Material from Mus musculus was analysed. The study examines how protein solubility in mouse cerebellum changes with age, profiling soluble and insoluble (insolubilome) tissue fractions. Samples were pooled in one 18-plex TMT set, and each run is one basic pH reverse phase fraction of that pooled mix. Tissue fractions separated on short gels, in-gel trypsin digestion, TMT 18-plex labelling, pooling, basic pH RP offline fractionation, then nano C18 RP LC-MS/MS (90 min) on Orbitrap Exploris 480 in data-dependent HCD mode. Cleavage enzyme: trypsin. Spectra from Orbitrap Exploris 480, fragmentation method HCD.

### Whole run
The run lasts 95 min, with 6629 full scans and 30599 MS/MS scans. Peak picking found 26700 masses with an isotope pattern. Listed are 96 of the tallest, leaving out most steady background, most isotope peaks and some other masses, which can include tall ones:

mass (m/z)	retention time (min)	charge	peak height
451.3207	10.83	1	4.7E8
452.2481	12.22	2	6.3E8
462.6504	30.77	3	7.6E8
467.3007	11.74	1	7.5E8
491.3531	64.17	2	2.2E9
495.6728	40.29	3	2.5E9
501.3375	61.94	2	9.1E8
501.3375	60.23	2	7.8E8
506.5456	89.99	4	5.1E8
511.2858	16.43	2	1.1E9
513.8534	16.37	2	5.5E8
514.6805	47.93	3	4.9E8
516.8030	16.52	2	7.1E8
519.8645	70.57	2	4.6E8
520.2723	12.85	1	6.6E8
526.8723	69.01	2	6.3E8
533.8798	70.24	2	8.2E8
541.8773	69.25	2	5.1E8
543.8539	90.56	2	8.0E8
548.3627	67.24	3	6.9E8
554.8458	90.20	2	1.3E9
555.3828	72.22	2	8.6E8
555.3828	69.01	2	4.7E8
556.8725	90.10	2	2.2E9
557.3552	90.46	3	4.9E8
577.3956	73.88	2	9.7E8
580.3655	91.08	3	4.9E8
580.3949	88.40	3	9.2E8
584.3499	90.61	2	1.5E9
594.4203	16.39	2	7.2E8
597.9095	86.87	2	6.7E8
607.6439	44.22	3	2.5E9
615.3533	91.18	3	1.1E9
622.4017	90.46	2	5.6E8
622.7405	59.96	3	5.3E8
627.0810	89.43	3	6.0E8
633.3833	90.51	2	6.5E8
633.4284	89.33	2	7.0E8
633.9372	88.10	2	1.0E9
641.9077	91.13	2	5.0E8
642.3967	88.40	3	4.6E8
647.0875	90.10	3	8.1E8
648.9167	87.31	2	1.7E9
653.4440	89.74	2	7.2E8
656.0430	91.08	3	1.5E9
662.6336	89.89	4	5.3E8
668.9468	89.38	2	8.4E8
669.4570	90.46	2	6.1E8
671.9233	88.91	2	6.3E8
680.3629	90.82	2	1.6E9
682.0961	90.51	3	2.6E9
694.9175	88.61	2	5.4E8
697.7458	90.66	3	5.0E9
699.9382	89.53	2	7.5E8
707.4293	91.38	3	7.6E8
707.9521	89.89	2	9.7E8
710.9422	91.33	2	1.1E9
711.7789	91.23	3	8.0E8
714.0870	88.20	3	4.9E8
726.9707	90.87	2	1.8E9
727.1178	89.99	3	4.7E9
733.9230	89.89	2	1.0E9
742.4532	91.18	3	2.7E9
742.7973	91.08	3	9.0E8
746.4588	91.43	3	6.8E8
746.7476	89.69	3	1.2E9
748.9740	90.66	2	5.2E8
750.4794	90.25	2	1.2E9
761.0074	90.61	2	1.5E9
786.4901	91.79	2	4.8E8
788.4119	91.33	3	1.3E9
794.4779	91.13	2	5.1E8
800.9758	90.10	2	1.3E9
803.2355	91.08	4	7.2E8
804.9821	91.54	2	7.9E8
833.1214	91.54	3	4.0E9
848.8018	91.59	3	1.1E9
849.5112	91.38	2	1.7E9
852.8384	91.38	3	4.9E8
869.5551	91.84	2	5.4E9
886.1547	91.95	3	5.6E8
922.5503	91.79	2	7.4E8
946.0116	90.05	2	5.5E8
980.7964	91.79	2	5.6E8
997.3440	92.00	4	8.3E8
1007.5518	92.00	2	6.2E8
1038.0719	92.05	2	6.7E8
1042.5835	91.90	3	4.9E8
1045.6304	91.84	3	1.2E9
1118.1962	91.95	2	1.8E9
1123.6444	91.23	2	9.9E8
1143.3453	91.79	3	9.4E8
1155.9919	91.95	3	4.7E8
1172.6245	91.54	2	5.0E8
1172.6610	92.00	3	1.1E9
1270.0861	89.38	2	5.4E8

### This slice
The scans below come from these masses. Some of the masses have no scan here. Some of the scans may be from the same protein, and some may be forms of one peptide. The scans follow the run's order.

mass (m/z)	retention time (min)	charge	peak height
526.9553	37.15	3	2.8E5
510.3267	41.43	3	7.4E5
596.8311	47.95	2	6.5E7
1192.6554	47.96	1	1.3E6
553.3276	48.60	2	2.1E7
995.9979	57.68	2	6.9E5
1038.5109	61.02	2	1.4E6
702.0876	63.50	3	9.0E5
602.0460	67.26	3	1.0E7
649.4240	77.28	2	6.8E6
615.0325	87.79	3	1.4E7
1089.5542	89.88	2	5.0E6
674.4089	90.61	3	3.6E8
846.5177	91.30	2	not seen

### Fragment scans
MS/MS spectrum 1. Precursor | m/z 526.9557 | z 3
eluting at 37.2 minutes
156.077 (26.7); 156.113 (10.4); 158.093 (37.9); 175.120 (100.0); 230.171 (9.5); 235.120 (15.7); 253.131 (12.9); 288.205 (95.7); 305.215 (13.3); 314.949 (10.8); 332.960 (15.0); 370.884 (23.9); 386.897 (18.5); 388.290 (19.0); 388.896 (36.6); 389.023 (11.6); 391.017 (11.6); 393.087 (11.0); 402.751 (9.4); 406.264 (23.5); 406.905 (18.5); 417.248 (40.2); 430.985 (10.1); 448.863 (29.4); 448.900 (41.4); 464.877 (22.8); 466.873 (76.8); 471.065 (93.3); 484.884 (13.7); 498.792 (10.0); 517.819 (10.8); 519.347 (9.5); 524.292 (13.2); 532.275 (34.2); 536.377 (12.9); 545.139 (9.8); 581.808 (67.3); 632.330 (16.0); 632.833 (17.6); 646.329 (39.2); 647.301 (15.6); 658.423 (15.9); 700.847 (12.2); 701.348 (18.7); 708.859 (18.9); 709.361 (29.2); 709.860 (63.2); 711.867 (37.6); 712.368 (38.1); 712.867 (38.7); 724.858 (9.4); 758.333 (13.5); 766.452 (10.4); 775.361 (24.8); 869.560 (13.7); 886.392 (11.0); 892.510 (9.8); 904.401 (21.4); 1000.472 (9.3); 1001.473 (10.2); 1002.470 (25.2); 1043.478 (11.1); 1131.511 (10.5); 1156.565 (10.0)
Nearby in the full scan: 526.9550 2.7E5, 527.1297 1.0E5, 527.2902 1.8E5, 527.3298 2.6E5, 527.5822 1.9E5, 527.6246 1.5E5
First choice: [TMTpro]-TLREQDDELR
Est. probability: 99%
Next best: none found
Annotation:
156.077 (26.7) unassigned; 156.113 (10.4) unassigned; 158.093 (37.9) y1-NH3; 175.120 (100.0) y1; 230.171 (9.5) unassigned; 235.120 (15.7) unassigned; 253.131 (12.9) unassigned; 288.205 (95.7) y2; 305.215 (13.3) cleaved tag; 314.949 (10.8) unassigned; 332.960 (15.0) unassigned; 370.884 (23.9) unassigned; 386.897 (18.5) unassigned; 388.290 (19.0) unassigned; 388.896 (36.6) unassigned; 389.023 (11.6) unassigned; 391.017 (11.6) unassigned; 393.087 (11.0) unassigned; 402.751 (9.4) b4++; 406.264 (23.5) b1; 406.905 (18.5) unassigned; 417.248 (40.2) y3; 430.985 (10.1) unassigned; 448.863 (29.4) unassigned; 448.900 (41.4) unassigned; 464.877 (22.8) unassigned; 466.873 (76.8) unassigned; 471.065 (93.3) unassigned; 484.884 (13.7) unassigned; 498.792 (10.0) unassigned; 517.819 (10.8) unassigned; 519.347 (9.5) b2; 524.292 (13.2) b6++; 532.275 (34.2) y4; 536.377 (12.9) unassigned; 545.139 (9.8) unassigned; 581.808 (67.3) b7++; 632.330 (16.0) unassigned; 632.833 (17.6) unassigned; 646.329 (39.2) b8++; 647.301 (15.6) y5; 658.423 (15.9) b3-NH3; 700.847 (12.2) unassigned; 701.348 (18.7) unassigned; 708.859 (18.9) unassigned; 709.361 (29.2) unassigned; 709.860 (63.2) unassigned; 711.867 (37.6) unassigned; 712.368 (38.1) unassigned; 712.867 (38.7) unassigned; 724.858 (9.4) unassigned; 758.333 (13.5) y6-NH3; 766.452 (10.4) unassigned; 775.361 (24.8) y6; 869.560 (13.7) unassigned; 886.392 (11.0) y7-H2O; 892.510 (9.8) unassigned; 904.401 (21.4) y7; 1000.472 (9.3) unassigned; 1001.473 (10.2) unassigned; 1002.470 (25.2) unassigned; 1043.478 (11.1) y8-NH3; 1131.511 (10.5) unassigned; 1156.565 (10.0) y9-NH3

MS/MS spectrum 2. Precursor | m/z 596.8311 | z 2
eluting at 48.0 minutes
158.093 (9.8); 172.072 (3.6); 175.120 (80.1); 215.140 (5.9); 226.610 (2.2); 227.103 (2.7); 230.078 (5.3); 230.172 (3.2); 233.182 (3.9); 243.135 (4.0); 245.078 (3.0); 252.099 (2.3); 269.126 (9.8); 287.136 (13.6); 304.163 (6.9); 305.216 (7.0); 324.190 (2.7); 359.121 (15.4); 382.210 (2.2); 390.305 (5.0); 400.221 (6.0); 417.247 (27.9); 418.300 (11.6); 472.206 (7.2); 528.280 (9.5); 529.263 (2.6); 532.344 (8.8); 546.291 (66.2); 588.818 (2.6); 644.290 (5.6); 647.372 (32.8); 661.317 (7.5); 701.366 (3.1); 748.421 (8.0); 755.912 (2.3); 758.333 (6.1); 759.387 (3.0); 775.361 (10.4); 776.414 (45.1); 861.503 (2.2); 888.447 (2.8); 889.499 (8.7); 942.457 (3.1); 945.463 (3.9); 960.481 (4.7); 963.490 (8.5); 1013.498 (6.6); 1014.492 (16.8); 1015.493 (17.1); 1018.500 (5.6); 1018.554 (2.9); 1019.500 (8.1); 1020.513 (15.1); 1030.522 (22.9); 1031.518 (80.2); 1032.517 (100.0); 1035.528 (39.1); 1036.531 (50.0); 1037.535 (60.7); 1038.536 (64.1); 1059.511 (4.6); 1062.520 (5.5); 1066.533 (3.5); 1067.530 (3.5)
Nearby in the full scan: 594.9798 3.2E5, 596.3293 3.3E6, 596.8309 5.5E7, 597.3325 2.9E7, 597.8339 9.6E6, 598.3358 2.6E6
First choice: [TMTpro]-INDEIER
Est. probability: 99%
Next best: none found
Annotation:
158.093 (9.8) y1-NH3; 172.072 (3.6) unassigned; 175.120 (80.1) y1; 215.140 (5.9) unassigned; 226.610 (2.2) unassigned; 227.103 (2.7) unassigned; 230.078 (5.3) unassigned; 230.172 (3.2) unassigned; 233.182 (3.9) unassigned; 243.135 (4.0) unassigned; 245.078 (3.0) unassigned; 252.099 (2.3) unassigned; 269.126 (9.8) unassigned; 287.136 (13.6) y2-NH3; 304.163 (6.9) y2; 305.216 (7.0) cleaved tag; 324.190 (2.7) unassigned; 359.121 (15.4) NDE internal; 382.210 (2.2) unassigned; 390.305 (5.0) a1; 400.221 (6.0) y3-NH3; 417.247 (27.9) y3; 418.300 (11.6) b1; 472.206 (7.2) NDEI internal; 528.280 (9.5) y4-H2O; 529.263 (2.6) y4-NH3; 532.344 (8.8) b2; 546.291 (66.2) y4; 588.818 (2.6) unassigned; 644.290 (5.6) y5-NH3; 647.372 (32.8) b3; 661.317 (7.5) y5; 701.366 (3.1) unassigned; 748.421 (8.0) a4; 755.912 (2.3) unassigned; 758.333 (6.1) y6-NH3; 759.387 (3.0) b4-NH3; 775.361 (10.4) y6; 776.414 (45.1) b4; 861.503 (2.2) a5; 888.447 (2.8) unassigned; 889.499 (8.7) b5; 942.457 (3.1) unassigned; 945.463 (3.9) unassigned; 960.481 (4.7) unassigned; 963.490 (8.5) unassigned; 1013.498 (6.6) unassigned; 1014.492 (16.8) unassigned; 1015.493 (17.1) unassigned; 1018.500 (5.6) unassigned; 1018.554 (2.9) unassigned; 1019.500 (8.1) unassigned; 1020.513 (15.1) unassigned; 1030.522 (22.9) unassigned; 1031.518 (80.2) unassigned; 1032.517 (100.0) unassigned; 1035.528 (39.1) unassigned; 1036.531 (50.0) unassigned; 1037.535 (60.7) unassigned; 1038.536 (64.1) unassigned; 1059.511 (4.6) unassigned; 1062.520 (5.5) unassigned; 1066.533 (3.5) unassigned; 1067.530 (3.5) unassigned

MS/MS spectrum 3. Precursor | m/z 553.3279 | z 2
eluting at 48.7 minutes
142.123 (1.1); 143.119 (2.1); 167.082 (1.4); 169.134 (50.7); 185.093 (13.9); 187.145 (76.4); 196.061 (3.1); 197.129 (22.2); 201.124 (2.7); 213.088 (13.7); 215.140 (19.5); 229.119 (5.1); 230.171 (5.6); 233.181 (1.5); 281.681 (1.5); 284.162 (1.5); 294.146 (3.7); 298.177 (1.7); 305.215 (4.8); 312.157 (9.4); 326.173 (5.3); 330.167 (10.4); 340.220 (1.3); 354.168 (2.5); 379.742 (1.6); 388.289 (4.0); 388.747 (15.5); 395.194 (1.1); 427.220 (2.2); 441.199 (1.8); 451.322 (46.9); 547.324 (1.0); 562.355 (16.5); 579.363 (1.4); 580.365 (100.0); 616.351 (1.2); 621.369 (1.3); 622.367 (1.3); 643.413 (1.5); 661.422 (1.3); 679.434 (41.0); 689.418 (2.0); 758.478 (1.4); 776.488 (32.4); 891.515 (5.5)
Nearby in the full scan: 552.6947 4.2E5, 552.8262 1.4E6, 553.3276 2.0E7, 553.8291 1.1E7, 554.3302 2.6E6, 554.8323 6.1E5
First choice: [Acetyl]-SVTPEVK[TMTpro]
Est. probability: 25%
Next best: [Acetyl]-SVTPVEK[TMTpro] (confidence 25%)
Two adjacent residues could be the other way round.
Annotation (first sequence):
142.123 (1.1) unassigned; 143.119 (2.1) unassigned; 167.082 (1.4) unassigned; 169.134 (50.7) unassigned; 185.093 (13.9) unassigned; 187.145 (76.4) unassigned; 196.061 (3.1) unassigned; 197.129 (22.2) unassigned; 201.124 (2.7) a2; 213.088 (13.7) unassigned; 215.140 (19.5) unassigned; 229.119 (5.1) b2; 230.171 (5.6) unassigned; 233.181 (1.5) unassigned; 281.681 (1.5) unassigned; 284.162 (1.5) unassigned; 294.146 (3.7) unassigned; 298.177 (1.7) VTP internal; 305.215 (4.8) cleaved tag; 312.157 (9.4) b3-H2O; 326.173 (5.3) PEV internal; 330.167 (10.4) b3; 340.220 (1.3) unassigned; 354.168 (2.5) unassigned; 379.742 (1.6) y4-H2O++; 388.289 (4.0) unassigned; 388.747 (15.5) y4++; 395.194 (1.1) unassigned; 427.220 (2.2) b4; 441.199 (1.8) unassigned; 451.322 (46.9) y1; 547.324 (1.0) unassigned; 562.355 (16.5) unassigned; 579.363 (1.4) unassigned; 580.365 (100.0) unassigned; 616.351 (1.2) unassigned; 621.369 (1.3) unassigned; 622.367 (1.3) unassigned; 643.413 (1.5) unassigned; 661.422 (1.3) y3-H2O; 679.434 (41.0) y3; 689.418 (2.0) unassigned; 758.478 (1.4) y4-H2O; 776.488 (32.4) y4; 891.515 (5.5) unassigned

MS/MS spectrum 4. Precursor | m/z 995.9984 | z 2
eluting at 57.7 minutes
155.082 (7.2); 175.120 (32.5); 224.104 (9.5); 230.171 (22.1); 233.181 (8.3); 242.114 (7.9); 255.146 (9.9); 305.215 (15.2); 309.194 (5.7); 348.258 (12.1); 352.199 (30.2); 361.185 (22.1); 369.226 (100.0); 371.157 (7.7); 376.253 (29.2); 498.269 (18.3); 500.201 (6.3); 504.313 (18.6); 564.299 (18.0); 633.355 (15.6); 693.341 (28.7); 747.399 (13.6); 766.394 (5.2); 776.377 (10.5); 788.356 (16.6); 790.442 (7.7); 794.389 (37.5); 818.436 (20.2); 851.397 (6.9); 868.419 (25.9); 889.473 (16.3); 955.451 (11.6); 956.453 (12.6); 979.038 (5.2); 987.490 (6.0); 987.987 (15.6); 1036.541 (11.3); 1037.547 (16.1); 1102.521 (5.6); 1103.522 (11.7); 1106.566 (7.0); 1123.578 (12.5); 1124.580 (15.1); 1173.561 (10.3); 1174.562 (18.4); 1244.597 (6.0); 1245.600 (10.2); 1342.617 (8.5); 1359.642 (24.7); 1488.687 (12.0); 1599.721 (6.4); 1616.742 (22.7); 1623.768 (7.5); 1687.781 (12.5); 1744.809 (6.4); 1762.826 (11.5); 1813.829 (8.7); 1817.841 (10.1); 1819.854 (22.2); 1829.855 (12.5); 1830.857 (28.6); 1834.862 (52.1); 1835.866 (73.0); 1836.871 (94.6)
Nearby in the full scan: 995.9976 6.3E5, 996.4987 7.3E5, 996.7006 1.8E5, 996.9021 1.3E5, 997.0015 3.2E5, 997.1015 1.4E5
First choice: [TMTpro]-AQENAAFSPGSEEPPR
Est. probability: 99%
Next best: none found
Annotation:
155.082 (7.2) unassigned; 175.120 (32.5) y1; 224.104 (9.5) SPG-H2O internal; 230.171 (22.1) unassigned; 233.181 (8.3) unassigned; 242.114 (7.9) SPG internal; 255.146 (9.9) y2-NH3; 305.215 (15.2) cleaved tag; 309.194 (5.7) unassigned; 348.258 (12.1) a1; 352.199 (30.2) y3-NH3; 361.185 (22.1) unassigned; 369.226 (100.0) y3; 371.157 (7.7) PGSE internal; 376.253 (29.2) b1; 498.269 (18.3) y4; 500.201 (6.3) PGSEE internal; 504.313 (18.6) b2; 564.299 (18.0) unassigned; 633.355 (15.6) b3; 693.341 (28.7) unassigned; 747.399 (13.6) b4; 766.394 (5.2) unassigned; 776.377 (10.5) unassigned; 788.356 (16.6) unassigned; 790.442 (7.7) a5; 794.389 (37.5) unassigned; 818.436 (20.2) b5; 851.397 (6.9) y8-NH3; 868.419 (25.9) y8; 889.473 (16.3) b6; 955.451 (11.6) y9; 956.453 (12.6) y9 isotope; 979.038 (5.2) unassigned; 987.490 (6.0) p-NH3++; 987.987 (15.6) unassigned; 1036.541 (11.3) b7; 1037.547 (16.1) unassigned; 1102.521 (5.6) y10; 1103.522 (11.7) unassigned; 1106.566 (7.0) unassigned; 1123.578 (12.5) b8; 1124.580 (15.1) b8 isotope; 1173.561 (10.3) y11; 1174.562 (18.4) unassigned; 1244.597 (6.0) y12; 1245.600 (10.2) unassigned; 1342.617 (8.5) unassigned; 1359.642 (24.7) unassigned; 1488.687 (12.0) unassigned; 1599.721 (6.4) unassigned; 1616.742 (22.7) unassigned; 1623.768 (7.5) unassigned; 1687.781 (12.5) unassigned; 1744.809 (6.4) unassigned; 1762.826 (11.5) unassigned; 1813.829 (8.7) unassigned; 1817.841 (10.1) unassigned; 1819.854 (22.2) unassigned; 1829.855 (12.5) unassigned; 1830.857 (28.6) unassigned; 1834.862 (52.1) unassigned; 1835.866 (73.0) unassigned; 1836.871 (94.6) unassigned

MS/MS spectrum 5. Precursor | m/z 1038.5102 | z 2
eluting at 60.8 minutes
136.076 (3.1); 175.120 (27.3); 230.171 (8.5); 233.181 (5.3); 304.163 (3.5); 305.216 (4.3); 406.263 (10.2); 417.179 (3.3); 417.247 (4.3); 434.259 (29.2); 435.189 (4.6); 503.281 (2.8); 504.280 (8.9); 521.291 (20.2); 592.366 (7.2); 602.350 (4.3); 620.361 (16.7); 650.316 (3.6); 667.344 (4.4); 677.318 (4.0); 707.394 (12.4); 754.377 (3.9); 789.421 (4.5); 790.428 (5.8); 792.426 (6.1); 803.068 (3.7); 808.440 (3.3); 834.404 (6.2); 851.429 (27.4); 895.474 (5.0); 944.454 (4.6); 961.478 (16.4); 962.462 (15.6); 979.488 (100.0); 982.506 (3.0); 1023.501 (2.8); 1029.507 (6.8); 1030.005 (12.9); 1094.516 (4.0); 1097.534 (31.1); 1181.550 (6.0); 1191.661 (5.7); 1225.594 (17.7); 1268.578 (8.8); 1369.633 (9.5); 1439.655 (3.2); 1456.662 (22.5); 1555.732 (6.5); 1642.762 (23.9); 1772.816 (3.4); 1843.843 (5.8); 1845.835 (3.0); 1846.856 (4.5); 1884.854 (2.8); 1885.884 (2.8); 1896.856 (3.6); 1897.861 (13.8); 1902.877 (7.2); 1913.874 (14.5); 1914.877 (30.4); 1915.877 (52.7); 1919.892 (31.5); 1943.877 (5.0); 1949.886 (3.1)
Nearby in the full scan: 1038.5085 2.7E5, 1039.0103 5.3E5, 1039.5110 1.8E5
First choice: [TMTpro]-ESVSTSSDQPSYSLER
Est. probability: 99%
Next best: none found
Annotation:
136.076 (3.1) immonium Y; 175.120 (27.3) y1; 230.171 (8.5) unassigned; 233.181 (5.3) unassigned; 304.163 (3.5) y2; 305.216 (4.3) cleaved tag; 406.263 (10.2) a1; 417.179 (3.3) unassigned; 417.247 (4.3) y3; 434.259 (29.2) b1; 435.189 (4.6) PSYS internal; 503.281 (2.8) b2-H2O; 504.280 (8.9) y4; 521.291 (20.2) b2; 592.366 (7.2) a3; 602.350 (4.3) b3-H2O; 620.361 (16.7) b3; 650.316 (3.6) y5-NH3; 667.344 (4.4) y5; 677.318 (4.0) PSYSLE internal; 707.394 (12.4) b4; 754.377 (3.9) y6; 789.421 (4.5) unassigned; 790.428 (5.8) b5-H2O; 792.426 (6.1) unassigned; 803.068 (3.7) unassigned; 808.440 (3.3) b5; 834.404 (6.2) y7-NH3; 851.429 (27.4) y7; 895.474 (5.0) b6; 944.454 (4.6) unassigned; 961.478 (16.4) y8-H2O; 962.462 (15.6) y8-NH3; 979.488 (100.0) y8; 982.506 (3.0) b7; 1023.501 (2.8) unassigned; 1029.507 (6.8) p-H2O++; 1030.005 (12.9) p-NH3++; 1094.516 (4.0) y9; 1097.534 (31.1) b8; 1181.550 (6.0) y10; 1191.661 (5.7) unassigned; 1225.594 (17.7) b9; 1268.578 (8.8) y11; 1369.633 (9.5) y12; 1439.655 (3.2) unassigned; 1456.662 (22.5) y13; 1555.732 (6.5) y14; 1642.762 (23.9) y15; 1772.816 (3.4) unassigned; 1843.843 (5.8) unassigned; 1845.835 (3.0) unassigned; 1846.856 (4.5) unassigned; 1884.854 (2.8) unassigned; 1885.884 (2.8) unassigned; 1896.856 (3.6) unassigned; 1897.861 (13.8) unassigned; 1902.877 (7.2) unassigned; 1913.874 (14.5) unassigned; 1914.877 (30.4) unassigned; 1915.877 (52.7) unassigned; 1919.892 (31.5) unassigned; 1943.877 (5.0) unassigned; 1949.886 (3.1) unassigned

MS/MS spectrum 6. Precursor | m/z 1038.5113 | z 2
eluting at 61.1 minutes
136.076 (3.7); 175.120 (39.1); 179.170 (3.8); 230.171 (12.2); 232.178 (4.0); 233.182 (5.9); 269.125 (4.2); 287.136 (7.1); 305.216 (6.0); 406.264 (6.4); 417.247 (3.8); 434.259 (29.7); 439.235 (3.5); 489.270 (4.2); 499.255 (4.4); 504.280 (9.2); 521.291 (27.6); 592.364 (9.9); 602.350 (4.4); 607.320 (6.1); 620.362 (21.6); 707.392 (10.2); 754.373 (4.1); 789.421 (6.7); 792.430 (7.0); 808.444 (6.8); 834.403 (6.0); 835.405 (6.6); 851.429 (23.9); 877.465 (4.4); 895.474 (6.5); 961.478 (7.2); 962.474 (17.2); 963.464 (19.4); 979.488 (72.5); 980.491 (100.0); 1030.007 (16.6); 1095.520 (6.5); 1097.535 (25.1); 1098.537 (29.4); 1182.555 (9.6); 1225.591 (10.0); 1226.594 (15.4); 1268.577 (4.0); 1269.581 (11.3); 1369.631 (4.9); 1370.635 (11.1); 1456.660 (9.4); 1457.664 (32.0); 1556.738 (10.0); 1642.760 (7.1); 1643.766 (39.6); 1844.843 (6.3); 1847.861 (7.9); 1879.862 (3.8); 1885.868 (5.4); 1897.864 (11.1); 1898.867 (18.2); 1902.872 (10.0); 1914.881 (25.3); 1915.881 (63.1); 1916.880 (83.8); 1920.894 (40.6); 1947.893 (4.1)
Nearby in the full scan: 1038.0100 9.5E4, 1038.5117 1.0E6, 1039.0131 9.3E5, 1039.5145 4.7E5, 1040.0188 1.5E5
Same precursor as scan 5 and at about the same time. Shared peaks include scan 5's y4, y6, y7, y8, y11, y12, y13 and y15.
First choice: [TMTpro]-ESVSTSSDQPSYSLER
Est. probability: 99%
Next best: none found
Annotation:
136.076 (3.7) immonium Y; 175.120 (39.1) y1; 179.170 (3.8) unassigned; 230.171 (12.2) unassigned; 232.178 (4.0) unassigned; 233.182 (5.9) unassigned; 269.125 (4.2) unassigned; 287.136 (7.1) y2-NH3; 305.216 (6.0) cleaved tag; 406.264 (6.4) a1; 417.247 (3.8) y3; 434.259 (29.7) b1; 439.235 (3.5) unassigned; 489.270 (4.2) unassigned; 499.255 (4.4) unassigned; 504.280 (9.2) y4; 521.291 (27.6) b2; 592.364 (9.9) a3; 602.350 (4.4) b3-H2O; 607.320 (6.1) unassigned; 620.362 (21.6) b3; 707.392 (10.2) b4; 754.373 (4.1) y6; 789.421 (6.7) unassigned; 792.430 (7.0) unassigned; 808.444 (6.8) b5; 834.403 (6.0) y7-NH3; 835.405 (6.6) unassigned; 851.429 (23.9) y7; 877.465 (4.4) b6-H2O; 895.474 (6.5) b6; 961.478 (7.2) y8-H2O; 962.474 (17.2) unassigned; 963.464 (19.4) unassigned; 979.488 (72.5) y8; 980.491 (100.0) unassigned; 1030.007 (16.6) unassigned; 1095.520 (6.5) unassigned; 1097.535 (25.1) b8; 1098.537 (29.4) b8 isotope; 1182.555 (9.6) unassigned; 1225.591 (10.0) b9; 1226.594 (15.4) unassigned; 1268.577 (4.0) y11; 1269.581 (11.3) unassigned; 1369.631 (4.9) y12; 1370.635 (11.1) unassigned; 1456.660 (9.4) y13; 1457.664 (32.0) unassigned; 1556.738 (10.0) unassigned; 1642.760 (7.1) y15; 1643.766 (39.6) unassigned; 1844.843 (6.3) unassigned; 1847.861 (7.9) unassigned; 1879.862 (3.8) unassigned; 1885.868 (5.4) unassigned; 1897.864 (11.1) unassigned; 1898.867 (18.2) unassigned; 1902.872 (10.0) unassigned; 1914.881 (25.3) unassigned; 1915.881 (63.1) unassigned; 1916.880 (83.8) unassigned; 1920.894 (40.6) unassigned; 1947.893 (4.1) unassigned

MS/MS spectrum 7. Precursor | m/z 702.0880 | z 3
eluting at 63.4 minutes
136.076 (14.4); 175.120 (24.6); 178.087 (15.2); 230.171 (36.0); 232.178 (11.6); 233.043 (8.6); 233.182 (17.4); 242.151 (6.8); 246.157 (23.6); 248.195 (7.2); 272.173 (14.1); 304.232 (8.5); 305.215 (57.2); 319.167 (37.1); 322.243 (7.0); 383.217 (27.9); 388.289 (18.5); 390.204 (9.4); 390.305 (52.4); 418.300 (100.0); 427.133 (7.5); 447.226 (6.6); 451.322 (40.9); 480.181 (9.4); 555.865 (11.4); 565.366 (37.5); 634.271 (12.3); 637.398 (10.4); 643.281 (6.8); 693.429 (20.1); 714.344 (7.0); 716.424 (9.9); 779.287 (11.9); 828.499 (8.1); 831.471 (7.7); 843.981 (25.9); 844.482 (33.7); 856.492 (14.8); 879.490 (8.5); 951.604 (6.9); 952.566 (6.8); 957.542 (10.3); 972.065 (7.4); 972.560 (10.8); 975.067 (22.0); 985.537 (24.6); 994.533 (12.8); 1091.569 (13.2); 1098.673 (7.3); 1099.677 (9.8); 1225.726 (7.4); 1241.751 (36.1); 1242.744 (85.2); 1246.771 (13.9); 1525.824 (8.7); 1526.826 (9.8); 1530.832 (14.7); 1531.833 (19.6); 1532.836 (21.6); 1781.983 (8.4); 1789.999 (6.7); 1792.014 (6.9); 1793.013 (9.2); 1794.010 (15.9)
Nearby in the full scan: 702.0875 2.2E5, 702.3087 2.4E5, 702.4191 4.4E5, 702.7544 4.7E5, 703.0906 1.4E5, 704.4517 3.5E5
First choice: [TMTpro]-IPYK[TMTpro]YEHNK[TMTpro]
Est. probability: 75%
Next best: none found
Annotation:
136.076 (14.4) immonium Y; 175.120 (24.6) unassigned; 178.087 (15.2) unassigned; 230.171 (36.0) unassigned; 232.178 (11.6) unassigned; 233.043 (8.6) unassigned; 233.182 (17.4) unassigned; 242.151 (6.8) unassigned; 246.157 (23.6) unassigned; 248.195 (7.2) unassigned; 272.173 (14.1) unassigned; 304.232 (8.5) unassigned; 305.215 (57.2) cleaved tag; 319.167 (37.1) unassigned; 322.243 (7.0) unassigned; 383.217 (27.9) unassigned; 388.289 (18.5) unassigned; 390.204 (9.4) unassigned; 390.305 (52.4) a1; 418.300 (100.0) b1; 427.133 (7.5) unassigned; 447.226 (6.6) unassigned; 451.322 (40.9) y1; 480.181 (9.4) unassigned; 555.865 (11.4) b4++; 565.366 (37.5) y2; 634.271 (12.3) unassigned; 637.398 (10.4) b5++; 643.281 (6.8) unassigned; 693.429 (20.1) PYK[TMTpro] internal; 714.344 (7.0) unassigned; 716.424 (9.9) unassigned; 779.287 (11.9) unassigned; 828.499 (8.1) unassigned; 831.471 (7.7) y4; 843.981 (25.9) y8++; 844.482 (33.7) y8++ isotope; 856.492 (14.8) PYK[TMTpro]Y internal; 879.490 (8.5) unassigned; 951.604 (6.9) unassigned; 952.566 (6.8) unassigned; 957.542 (10.3) unassigned; 972.065 (7.4) unassigned; 972.560 (10.8) unassigned; 975.067 (22.0) unassigned; 985.537 (24.6) PYK[TMTpro]YE internal; 994.533 (12.8) y5; 1091.569 (13.2) unassigned; 1098.673 (7.3) unassigned; 1099.677 (9.8) unassigned; 1225.726 (7.4) unassigned; 1241.751 (36.1) unassigned; 1242.744 (85.2) unassigned; 1246.771 (13.9) unassigned; 1525.824 (8.7) unassigned; 1526.826 (9.8) unassigned; 1530.832 (14.7) unassigned; 1531.833 (19.6) unassigned; 1532.836 (21.6) unassigned; 1781.983 (8.4) unassigned; 1789.999 (6.7) unassigned; 1792.014 (6.9) unassigned; 1793.013 (9.2) unassigned; 1794.010 (15.9) unassigned

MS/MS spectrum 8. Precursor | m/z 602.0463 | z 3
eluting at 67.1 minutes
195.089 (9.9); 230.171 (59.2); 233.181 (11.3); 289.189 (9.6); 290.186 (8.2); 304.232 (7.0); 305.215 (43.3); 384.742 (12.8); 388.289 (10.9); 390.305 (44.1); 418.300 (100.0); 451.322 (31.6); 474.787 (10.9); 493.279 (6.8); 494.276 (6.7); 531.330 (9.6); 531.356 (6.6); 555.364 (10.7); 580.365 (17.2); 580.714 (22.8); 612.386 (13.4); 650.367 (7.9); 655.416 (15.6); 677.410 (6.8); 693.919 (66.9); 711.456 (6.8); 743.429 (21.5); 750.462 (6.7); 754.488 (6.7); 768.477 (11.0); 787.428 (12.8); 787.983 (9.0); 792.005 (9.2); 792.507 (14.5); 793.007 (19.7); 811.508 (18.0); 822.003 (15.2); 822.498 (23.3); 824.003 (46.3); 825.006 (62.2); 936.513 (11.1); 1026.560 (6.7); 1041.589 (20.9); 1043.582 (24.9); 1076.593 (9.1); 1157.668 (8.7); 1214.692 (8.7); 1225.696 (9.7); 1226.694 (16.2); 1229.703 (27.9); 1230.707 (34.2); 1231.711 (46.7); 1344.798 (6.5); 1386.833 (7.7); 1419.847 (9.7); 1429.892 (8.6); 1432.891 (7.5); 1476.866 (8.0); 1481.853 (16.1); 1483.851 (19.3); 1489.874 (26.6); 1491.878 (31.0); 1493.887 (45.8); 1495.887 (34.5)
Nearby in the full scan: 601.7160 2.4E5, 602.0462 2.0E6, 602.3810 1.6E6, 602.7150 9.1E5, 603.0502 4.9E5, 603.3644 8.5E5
First choice: [TMTpro]-LPNK[TMTpro]YEK[TMTpro]
Est. probability: 85%
Next best: none found
Annotation:
195.089 (9.9) unassigned; 230.171 (59.2) unassigned; 233.181 (11.3) unassigned; 289.189 (9.6) unassigned; 290.186 (8.2) unassigned; 304.232 (7.0) unassigned; 305.215 (43.3) cleaved tag; 384.742 (12.8) unassigned; 388.289 (10.9) unassigned; 390.305 (44.1) a1; 418.300 (100.0) b1; 451.322 (31.6) y1; 474.787 (10.9) unassigned; 493.279 (6.8) unassigned; 494.276 (6.7) unassigned; 531.330 (9.6) unassigned; 531.356 (6.6) b4++; 555.364 (10.7) unassigned; 580.365 (17.2) y2; 580.714 (22.8) unassigned; 612.386 (13.4) unassigned; 650.367 (7.9) unassigned; 655.416 (15.6) unassigned; 677.410 (6.8) b6++; 693.919 (66.9) y6++; 711.456 (6.8) unassigned; 743.429 (21.5) y3; 750.462 (6.7) unassigned; 754.488 (6.7) unassigned; 768.477 (11.0) unassigned; 787.428 (12.8) unassigned; 787.983 (9.0) unassigned; 792.005 (9.2) unassigned; 792.507 (14.5) unassigned; 793.007 (19.7) unassigned; 811.508 (18.0) unassigned; 822.003 (15.2) unassigned; 822.498 (23.3) unassigned; 824.003 (46.3) unassigned; 825.006 (62.2) unassigned; 936.513 (11.1) PNK[TMTpro]YE internal; 1026.560 (6.7) unassigned; 1041.589 (20.9) unassigned; 1043.582 (24.9) unassigned; 1076.593 (9.1) unassigned; 1157.668 (8.7) unassigned; 1214.692 (8.7) unassigned; 1225.696 (9.7) unassigned; 1226.694 (16.2) unassigned; 1229.703 (27.9) unassigned; 1230.707 (34.2) unassigned; 1231.711 (46.7) unassigned; 1344.798 (6.5) unassigned; 1386.833 (7.7) y6; 1419.847 (9.7) unassigned; 1429.892 (8.6) unassigned; 1432.891 (7.5) unassigned; 1476.866 (8.0) unassigned; 1481.853 (16.1) unassigned; 1483.851 (19.3) unassigned; 1489.874 (26.6) unassigned; 1491.878 (31.0) unassigned; 1493.887 (45.8) unassigned; 1495.887 (34.5) unassigned

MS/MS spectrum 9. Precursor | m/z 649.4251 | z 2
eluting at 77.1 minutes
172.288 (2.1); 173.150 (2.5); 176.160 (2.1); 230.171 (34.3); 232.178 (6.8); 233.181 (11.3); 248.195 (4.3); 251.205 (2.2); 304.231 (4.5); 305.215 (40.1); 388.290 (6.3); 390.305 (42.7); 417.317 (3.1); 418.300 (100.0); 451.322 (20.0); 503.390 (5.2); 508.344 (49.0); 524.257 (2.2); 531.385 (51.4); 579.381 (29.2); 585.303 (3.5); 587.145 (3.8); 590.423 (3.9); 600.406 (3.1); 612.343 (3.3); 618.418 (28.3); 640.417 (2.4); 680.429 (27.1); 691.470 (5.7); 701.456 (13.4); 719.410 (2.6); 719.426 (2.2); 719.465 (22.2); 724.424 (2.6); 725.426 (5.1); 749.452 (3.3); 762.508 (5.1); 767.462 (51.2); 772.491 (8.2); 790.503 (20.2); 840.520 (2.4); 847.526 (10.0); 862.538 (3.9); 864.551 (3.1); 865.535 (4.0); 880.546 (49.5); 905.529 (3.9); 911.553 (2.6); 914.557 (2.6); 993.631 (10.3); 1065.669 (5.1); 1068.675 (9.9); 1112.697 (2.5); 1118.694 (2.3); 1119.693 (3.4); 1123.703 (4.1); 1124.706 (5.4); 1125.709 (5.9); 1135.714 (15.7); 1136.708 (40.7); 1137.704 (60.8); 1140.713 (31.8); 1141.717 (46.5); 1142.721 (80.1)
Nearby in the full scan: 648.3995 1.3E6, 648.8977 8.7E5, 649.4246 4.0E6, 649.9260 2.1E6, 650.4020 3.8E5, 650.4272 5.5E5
First choice: [TMTpro]-ILSTAGK[TMTpro]
Est. probability: 99%
Next best: none found
Annotation:
172.288 (2.1) unassigned; 173.150 (2.5) unassigned; 176.160 (2.1) unassigned; 230.171 (34.3) unassigned; 232.178 (6.8) unassigned; 233.181 (11.3) unassigned; 248.195 (4.3) unassigned; 251.205 (2.2) unassigned; 304.231 (4.5) unassigned; 305.215 (40.1) cleaved tag; 388.290 (6.3) unassigned; 390.305 (42.7) a1; 417.317 (3.1) unassigned; 418.300 (100.0) b1; 451.322 (20.0) y1; 503.390 (5.2) a2; 508.344 (49.0) y2; 524.257 (2.2) unassigned; 531.385 (51.4) b2; 579.381 (29.2) y3; 585.303 (3.5) unassigned; 587.145 (3.8) unassigned; 590.423 (3.9) a3; 600.406 (3.1) b3-H2O; 612.343 (3.3) unassigned; 618.418 (28.3) b3; 640.417 (2.4) p-H2O++; 680.429 (27.1) y4; 691.470 (5.7) a4; 701.456 (13.4) b4-H2O; 719.410 (2.6) unassigned; 719.426 (2.2) unassigned; 719.465 (22.2) b4; 724.424 (2.6) unassigned; 725.426 (5.1) unassigned; 749.452 (3.3) y5-H2O; 762.508 (5.1) a5; 767.462 (51.2) y5; 772.491 (8.2) b5-H2O; 790.503 (20.2) b5; 840.520 (2.4) unassigned; 847.526 (10.0) b6; 862.538 (3.9) y6-H2O; 864.551 (3.1) unassigned; 865.535 (4.0) unassigned; 880.546 (49.5) y6; 905.529 (3.9) unassigned; 911.553 (2.6) unassigned; 914.557 (2.6) unassigned; 993.631 (10.3) unassigned; 1065.669 (5.1) unassigned; 1068.675 (9.9) unassigned; 1112.697 (2.5) unassigned; 1118.694 (2.3) unassigned; 1119.693 (3.4) unassigned; 1123.703 (4.1) unassigned; 1124.706 (5.4) unassigned; 1125.709 (5.9) unassigned; 1135.714 (15.7) unassigned; 1136.708 (40.7) unassigned; 1137.704 (60.8) unassigned; 1140.713 (31.8) unassigned; 1141.717 (46.5) unassigned; 1142.721 (80.1) unassigned

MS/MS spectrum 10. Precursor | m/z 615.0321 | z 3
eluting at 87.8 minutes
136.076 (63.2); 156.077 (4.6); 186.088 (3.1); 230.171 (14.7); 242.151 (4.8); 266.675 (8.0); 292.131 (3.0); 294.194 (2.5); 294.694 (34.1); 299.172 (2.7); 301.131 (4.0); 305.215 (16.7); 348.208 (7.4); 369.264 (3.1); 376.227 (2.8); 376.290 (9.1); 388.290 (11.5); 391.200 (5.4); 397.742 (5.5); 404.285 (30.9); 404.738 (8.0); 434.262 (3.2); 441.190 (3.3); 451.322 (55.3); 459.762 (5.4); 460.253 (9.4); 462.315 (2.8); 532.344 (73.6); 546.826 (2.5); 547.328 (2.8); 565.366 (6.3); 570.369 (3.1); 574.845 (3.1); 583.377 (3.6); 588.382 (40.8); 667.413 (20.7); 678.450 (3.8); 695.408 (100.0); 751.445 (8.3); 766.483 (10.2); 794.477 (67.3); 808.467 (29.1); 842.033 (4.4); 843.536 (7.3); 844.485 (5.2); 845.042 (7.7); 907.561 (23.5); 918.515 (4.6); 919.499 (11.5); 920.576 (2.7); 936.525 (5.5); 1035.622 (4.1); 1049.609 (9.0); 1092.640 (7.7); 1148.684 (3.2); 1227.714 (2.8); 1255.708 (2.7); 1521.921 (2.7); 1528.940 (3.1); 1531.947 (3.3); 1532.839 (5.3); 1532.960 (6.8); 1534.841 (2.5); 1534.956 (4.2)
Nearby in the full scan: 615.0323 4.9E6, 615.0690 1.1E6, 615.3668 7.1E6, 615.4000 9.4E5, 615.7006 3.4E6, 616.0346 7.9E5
First choice: [TMTpro]-VQYVIQGYHK[TMTpro]
Est. probability: 99%
Next best: none found
Annotation:
136.076 (63.2) immonium Y; 156.077 (4.6) unassigned; 186.088 (3.1) QG internal; 230.171 (14.7) unassigned; 242.151 (4.8) IQ internal; 266.675 (8.0) unassigned; 292.131 (3.0) QY internal; 294.194 (2.5) unassigned; 294.694 (34.1) y2++; 299.172 (2.7) IQG internal; 301.131 (4.0) YH internal; 305.215 (16.7) cleaved tag; 348.208 (7.4) unassigned; 369.264 (3.1) unassigned; 376.227 (2.8) y3++; 376.290 (9.1) a1; 388.290 (11.5) unassigned; 391.200 (5.4) QYV internal; 397.742 (5.5) unassigned; 404.285 (30.9) b1; 404.738 (8.0) y4++; 434.262 (3.2) unassigned; 441.190 (3.3) unassigned; 451.322 (55.3) y1; 459.762 (5.4) unassigned; 460.253 (9.4) y5-NH3++; 462.315 (2.8) unassigned; 532.344 (73.6) b2; 546.826 (2.5) unassigned; 547.328 (2.8) unassigned; 565.366 (6.3) unassigned; 570.369 (3.1) y2-H2O; 574.845 (3.1) y7++; 583.377 (3.6) unassigned; 588.382 (40.8) y2; 667.413 (20.7) a3; 678.450 (3.8) unassigned; 695.408 (100.0) b3; 751.445 (8.3) y3; 766.483 (10.2) a4; 794.477 (67.3) b4; 808.467 (29.1) y4; 842.033 (4.4) unassigned; 843.536 (7.3) unassigned; 844.485 (5.2) unassigned; 845.042 (7.7) unassigned; 907.561 (23.5) b5; 918.515 (4.6) unassigned; 919.499 (11.5) y5-NH3; 920.576 (2.7) unassigned; 936.525 (5.5) y5; 1035.622 (4.1) b6; 1049.609 (9.0) y6; 1092.640 (7.7) b7; 1148.684 (3.2) y7; 1227.714 (2.8) a8; 1255.708 (2.7) b8; 1521.921 (2.7) unassigned; 1528.940 (3.1) unassigned; 1531.947 (3.3) unassigned; 1532.839 (5.3) unassigned; 1532.960 (6.8) unassigned; 1534.841 (2.5) unassigned; 1534.956 (4.2) unassigned

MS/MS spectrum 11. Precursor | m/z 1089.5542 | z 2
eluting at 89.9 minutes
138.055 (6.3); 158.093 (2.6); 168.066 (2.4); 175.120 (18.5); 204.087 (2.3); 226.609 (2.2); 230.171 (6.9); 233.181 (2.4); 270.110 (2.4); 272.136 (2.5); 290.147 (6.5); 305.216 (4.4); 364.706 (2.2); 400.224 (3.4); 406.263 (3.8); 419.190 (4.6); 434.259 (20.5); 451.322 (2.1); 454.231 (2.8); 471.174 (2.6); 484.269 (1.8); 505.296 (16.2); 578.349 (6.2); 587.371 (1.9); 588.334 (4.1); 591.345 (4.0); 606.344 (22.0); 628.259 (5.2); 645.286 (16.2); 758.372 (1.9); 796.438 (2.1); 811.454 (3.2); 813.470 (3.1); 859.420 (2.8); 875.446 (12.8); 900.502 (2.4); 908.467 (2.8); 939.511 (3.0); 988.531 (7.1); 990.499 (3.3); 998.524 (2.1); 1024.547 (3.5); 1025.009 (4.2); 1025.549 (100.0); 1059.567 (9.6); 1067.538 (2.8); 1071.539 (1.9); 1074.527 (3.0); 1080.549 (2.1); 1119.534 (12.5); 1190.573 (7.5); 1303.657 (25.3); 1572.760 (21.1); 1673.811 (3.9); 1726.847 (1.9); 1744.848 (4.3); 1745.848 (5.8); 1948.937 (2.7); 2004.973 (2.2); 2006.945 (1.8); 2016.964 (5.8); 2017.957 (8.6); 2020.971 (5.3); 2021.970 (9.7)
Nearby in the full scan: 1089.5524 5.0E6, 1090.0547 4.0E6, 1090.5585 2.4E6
First choice: [TMTpro]-EATPGDIAPYTIPEEDR
Est. probability: 99%
Next best: none found
Annotation:
138.055 (6.3) unassigned; 158.093 (2.6) y1-NH3; 168.066 (2.4) unassigned; 175.120 (18.5) y1; 204.087 (2.3) unassigned; 226.609 (2.2) unassigned; 230.171 (6.9) unassigned; 233.181 (2.4) unassigned; 270.110 (2.4) PGD internal; 272.136 (2.5) y2-H2O; 290.147 (6.5) y2; 305.216 (4.4) cleaved tag; 364.706 (2.2) unassigned; 400.224 (3.4) unassigned; 406.263 (3.8) a1; 419.190 (4.6) y3; 434.259 (20.5) b1; 451.322 (2.1) unassigned; 454.231 (2.8) PGDIA internal; 471.174 (2.6) PEED internal; 484.269 (1.8) unassigned; 505.296 (16.2) b2; 578.349 (6.2) a3; 587.371 (1.9) unassigned; 588.334 (4.1) b3-H2O; 591.345 (4.0) unassigned; 606.344 (22.0) b3; 628.259 (5.2) y5-NH3; 645.286 (16.2) y5; 758.372 (1.9) y6; 796.438 (2.1) unassigned; 811.454 (3.2) unassigned; 813.470 (3.1) unassigned; 859.420 (2.8) y7; 875.446 (12.8) b6; 900.502 (2.4) unassigned; 908.467 (2.8) unassigned; 939.511 (3.0) unassigned; 988.531 (7.1) b7; 990.499 (3.3) unassigned; 998.524 (2.1) unassigned; 1024.547 (3.5) unassigned; 1025.009 (4.2) unassigned; 1025.549 (100.0) unassigned; 1059.567 (9.6) b8; 1067.538 (2.8) unassigned; 1071.539 (1.9) unassigned; 1074.527 (3.0) unassigned; 1080.549 (2.1) p-H2O++; 1119.534 (12.5) y9; 1190.573 (7.5) y10; 1303.657 (25.3) y11; 1572.760 (21.1) y14; 1673.811 (3.9) y15; 1726.847 (1.9) y16-H2O; 1744.848 (4.3) y16; 1745.848 (5.8) y16 isotope; 1948.937 (2.7) unassigned; 2004.973 (2.2) unassigned; 2006.945 (1.8) unassigned; 2016.964 (5.8) unassigned; 2017.957 (8.6) unassigned; 2020.971 (5.3) unassigned; 2021.970 (9.7) unassigned

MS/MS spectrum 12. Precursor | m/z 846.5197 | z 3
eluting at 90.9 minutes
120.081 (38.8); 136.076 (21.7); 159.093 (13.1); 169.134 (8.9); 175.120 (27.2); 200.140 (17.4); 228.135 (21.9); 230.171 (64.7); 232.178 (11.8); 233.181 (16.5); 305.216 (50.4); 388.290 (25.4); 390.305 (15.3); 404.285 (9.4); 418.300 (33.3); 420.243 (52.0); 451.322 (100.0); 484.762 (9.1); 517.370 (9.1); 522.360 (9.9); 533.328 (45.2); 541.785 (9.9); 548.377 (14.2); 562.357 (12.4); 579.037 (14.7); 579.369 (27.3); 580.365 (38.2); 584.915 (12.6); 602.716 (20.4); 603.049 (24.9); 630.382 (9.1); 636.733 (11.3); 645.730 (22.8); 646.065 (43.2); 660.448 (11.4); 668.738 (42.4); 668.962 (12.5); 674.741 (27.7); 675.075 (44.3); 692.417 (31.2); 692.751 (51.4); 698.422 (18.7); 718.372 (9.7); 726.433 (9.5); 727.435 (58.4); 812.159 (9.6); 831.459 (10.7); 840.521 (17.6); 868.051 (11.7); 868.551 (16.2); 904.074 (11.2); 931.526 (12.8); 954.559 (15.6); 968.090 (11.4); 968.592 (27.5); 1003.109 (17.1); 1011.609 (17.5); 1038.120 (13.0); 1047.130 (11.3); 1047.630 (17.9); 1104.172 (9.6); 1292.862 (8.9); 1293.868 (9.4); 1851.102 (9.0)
First choice: [TMTpro]-DLPPFGINSPQALK[TMTpro]K[TMTpro]
Est. probability: 99%
Next best: none found
Annotation:
120.081 (38.8) immonium F; 136.076 (21.7) unassigned; 159.093 (13.1) unassigned; 169.134 (8.9) unassigned; 175.120 (27.2) unassigned; 200.140 (17.4) unassigned; 228.135 (21.9) unassigned; 230.171 (64.7) unassigned; 232.178 (11.8) unassigned; 233.181 (16.5) unassigned; 305.216 (50.4) cleaved tag; 388.290 (25.4) unassigned; 390.305 (15.3) unassigned; 404.285 (9.4) unassigned; 418.300 (33.3) unassigned; 420.243 (52.0) b1; 451.322 (100.0) y1; 484.762 (9.1) unassigned; 517.370 (9.1) unassigned; 522.360 (9.9) unassigned; 533.328 (45.2) b2; 541.785 (9.9) unassigned; 548.377 (14.2) unassigned; 562.357 (12.4) unassigned; 579.037 (14.7) unassigned; 579.369 (27.3) unassigned; 580.365 (38.2) unassigned; 584.915 (12.6) unassigned; 602.716 (20.4) unassigned; 603.049 (24.9) unassigned; 630.382 (9.1) b3; 636.733 (11.3) unassigned; 645.730 (22.8) unassigned; 646.065 (43.2) unassigned; 660.448 (11.4) unassigned; 668.738 (42.4) unassigned; 668.962 (12.5) unassigned; 674.741 (27.7) unassigned; 675.075 (44.3) unassigned; 692.417 (31.2) unassigned; 692.751 (51.4) unassigned; 698.422 (18.7) unassigned; 718.372 (9.7) unassigned; 726.433 (9.5) unassigned; 727.435 (58.4) b4; 812.159 (9.6) unassigned; 831.459 (10.7) unassigned; 840.521 (17.6) p-H2O+++; 868.051 (11.7) unassigned; 868.551 (16.2) unassigned; 904.074 (11.2) unassigned; 931.526 (12.8) b6; 954.559 (15.6) unassigned; 968.090 (11.4) unassigned; 968.592 (27.5) unassigned; 1003.109 (17.1) y13++; 1011.609 (17.5) unassigned; 1038.120 (13.0) unassigned; 1047.130 (11.3) unassigned; 1047.630 (17.9) unassigned; 1104.172 (9.6) unassigned; 1292.862 (8.9) y6; 1293.868 (9.4) y6 isotope; 1851.102 (9.0) unassigned

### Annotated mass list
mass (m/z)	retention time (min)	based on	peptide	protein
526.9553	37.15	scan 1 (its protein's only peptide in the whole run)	[TMTpro]-TLREQDDELR	Pkp3 (rests on one peptide)
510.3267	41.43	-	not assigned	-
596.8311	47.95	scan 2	[TMTpro]-INDEIER	Gnaq
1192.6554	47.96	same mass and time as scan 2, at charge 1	[TMTpro]-INDEIER	Gnaq
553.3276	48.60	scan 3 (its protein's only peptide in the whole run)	[Acetyl]-SVTPEVK[TMTpro] (only a guess)	Gpatch4, if the peptide is right (rests on one peptide)
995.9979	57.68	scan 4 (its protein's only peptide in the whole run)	[TMTpro]-AQENAAFSPGSEEPPR	Kcnj9 (rests on one peptide)
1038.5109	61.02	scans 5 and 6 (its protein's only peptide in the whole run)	[TMTpro]-ESVSTSSDQPSYSLER	Pard3 (rests on one peptide)
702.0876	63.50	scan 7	[TMTpro]-IPYK[TMTpro]YEHNK[TMTpro] (uncertain)	Gnaq, if the peptide is right
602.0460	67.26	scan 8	[TMTpro]-LPNK[TMTpro]YEK[TMTpro]	Rapgef2
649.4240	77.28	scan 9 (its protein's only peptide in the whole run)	[TMTpro]-ILSTAGK[TMTpro]	Cog7 (rests on one peptide)
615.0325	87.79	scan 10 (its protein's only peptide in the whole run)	[TMTpro]-VQYVIQGYHK[TMTpro]	Babam2 (rests on one peptide)
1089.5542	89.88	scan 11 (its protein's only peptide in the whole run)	[TMTpro]-EATPGDIAPYTIPEEDR	Ipo7 (rests on one peptide)
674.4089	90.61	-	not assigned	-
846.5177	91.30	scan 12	[TMTpro]-DLPPFGINSPQALK[TMTpro]K[TMTpro]	Rapgef2

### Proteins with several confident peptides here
- Scans 8 and 12: 2 peptides of Rap guanine nucleotide exchange factor 2 (Rapgef2, Q8CHG7). These scans cover residues 829-835 and 1071-1085 of its 1496 residues.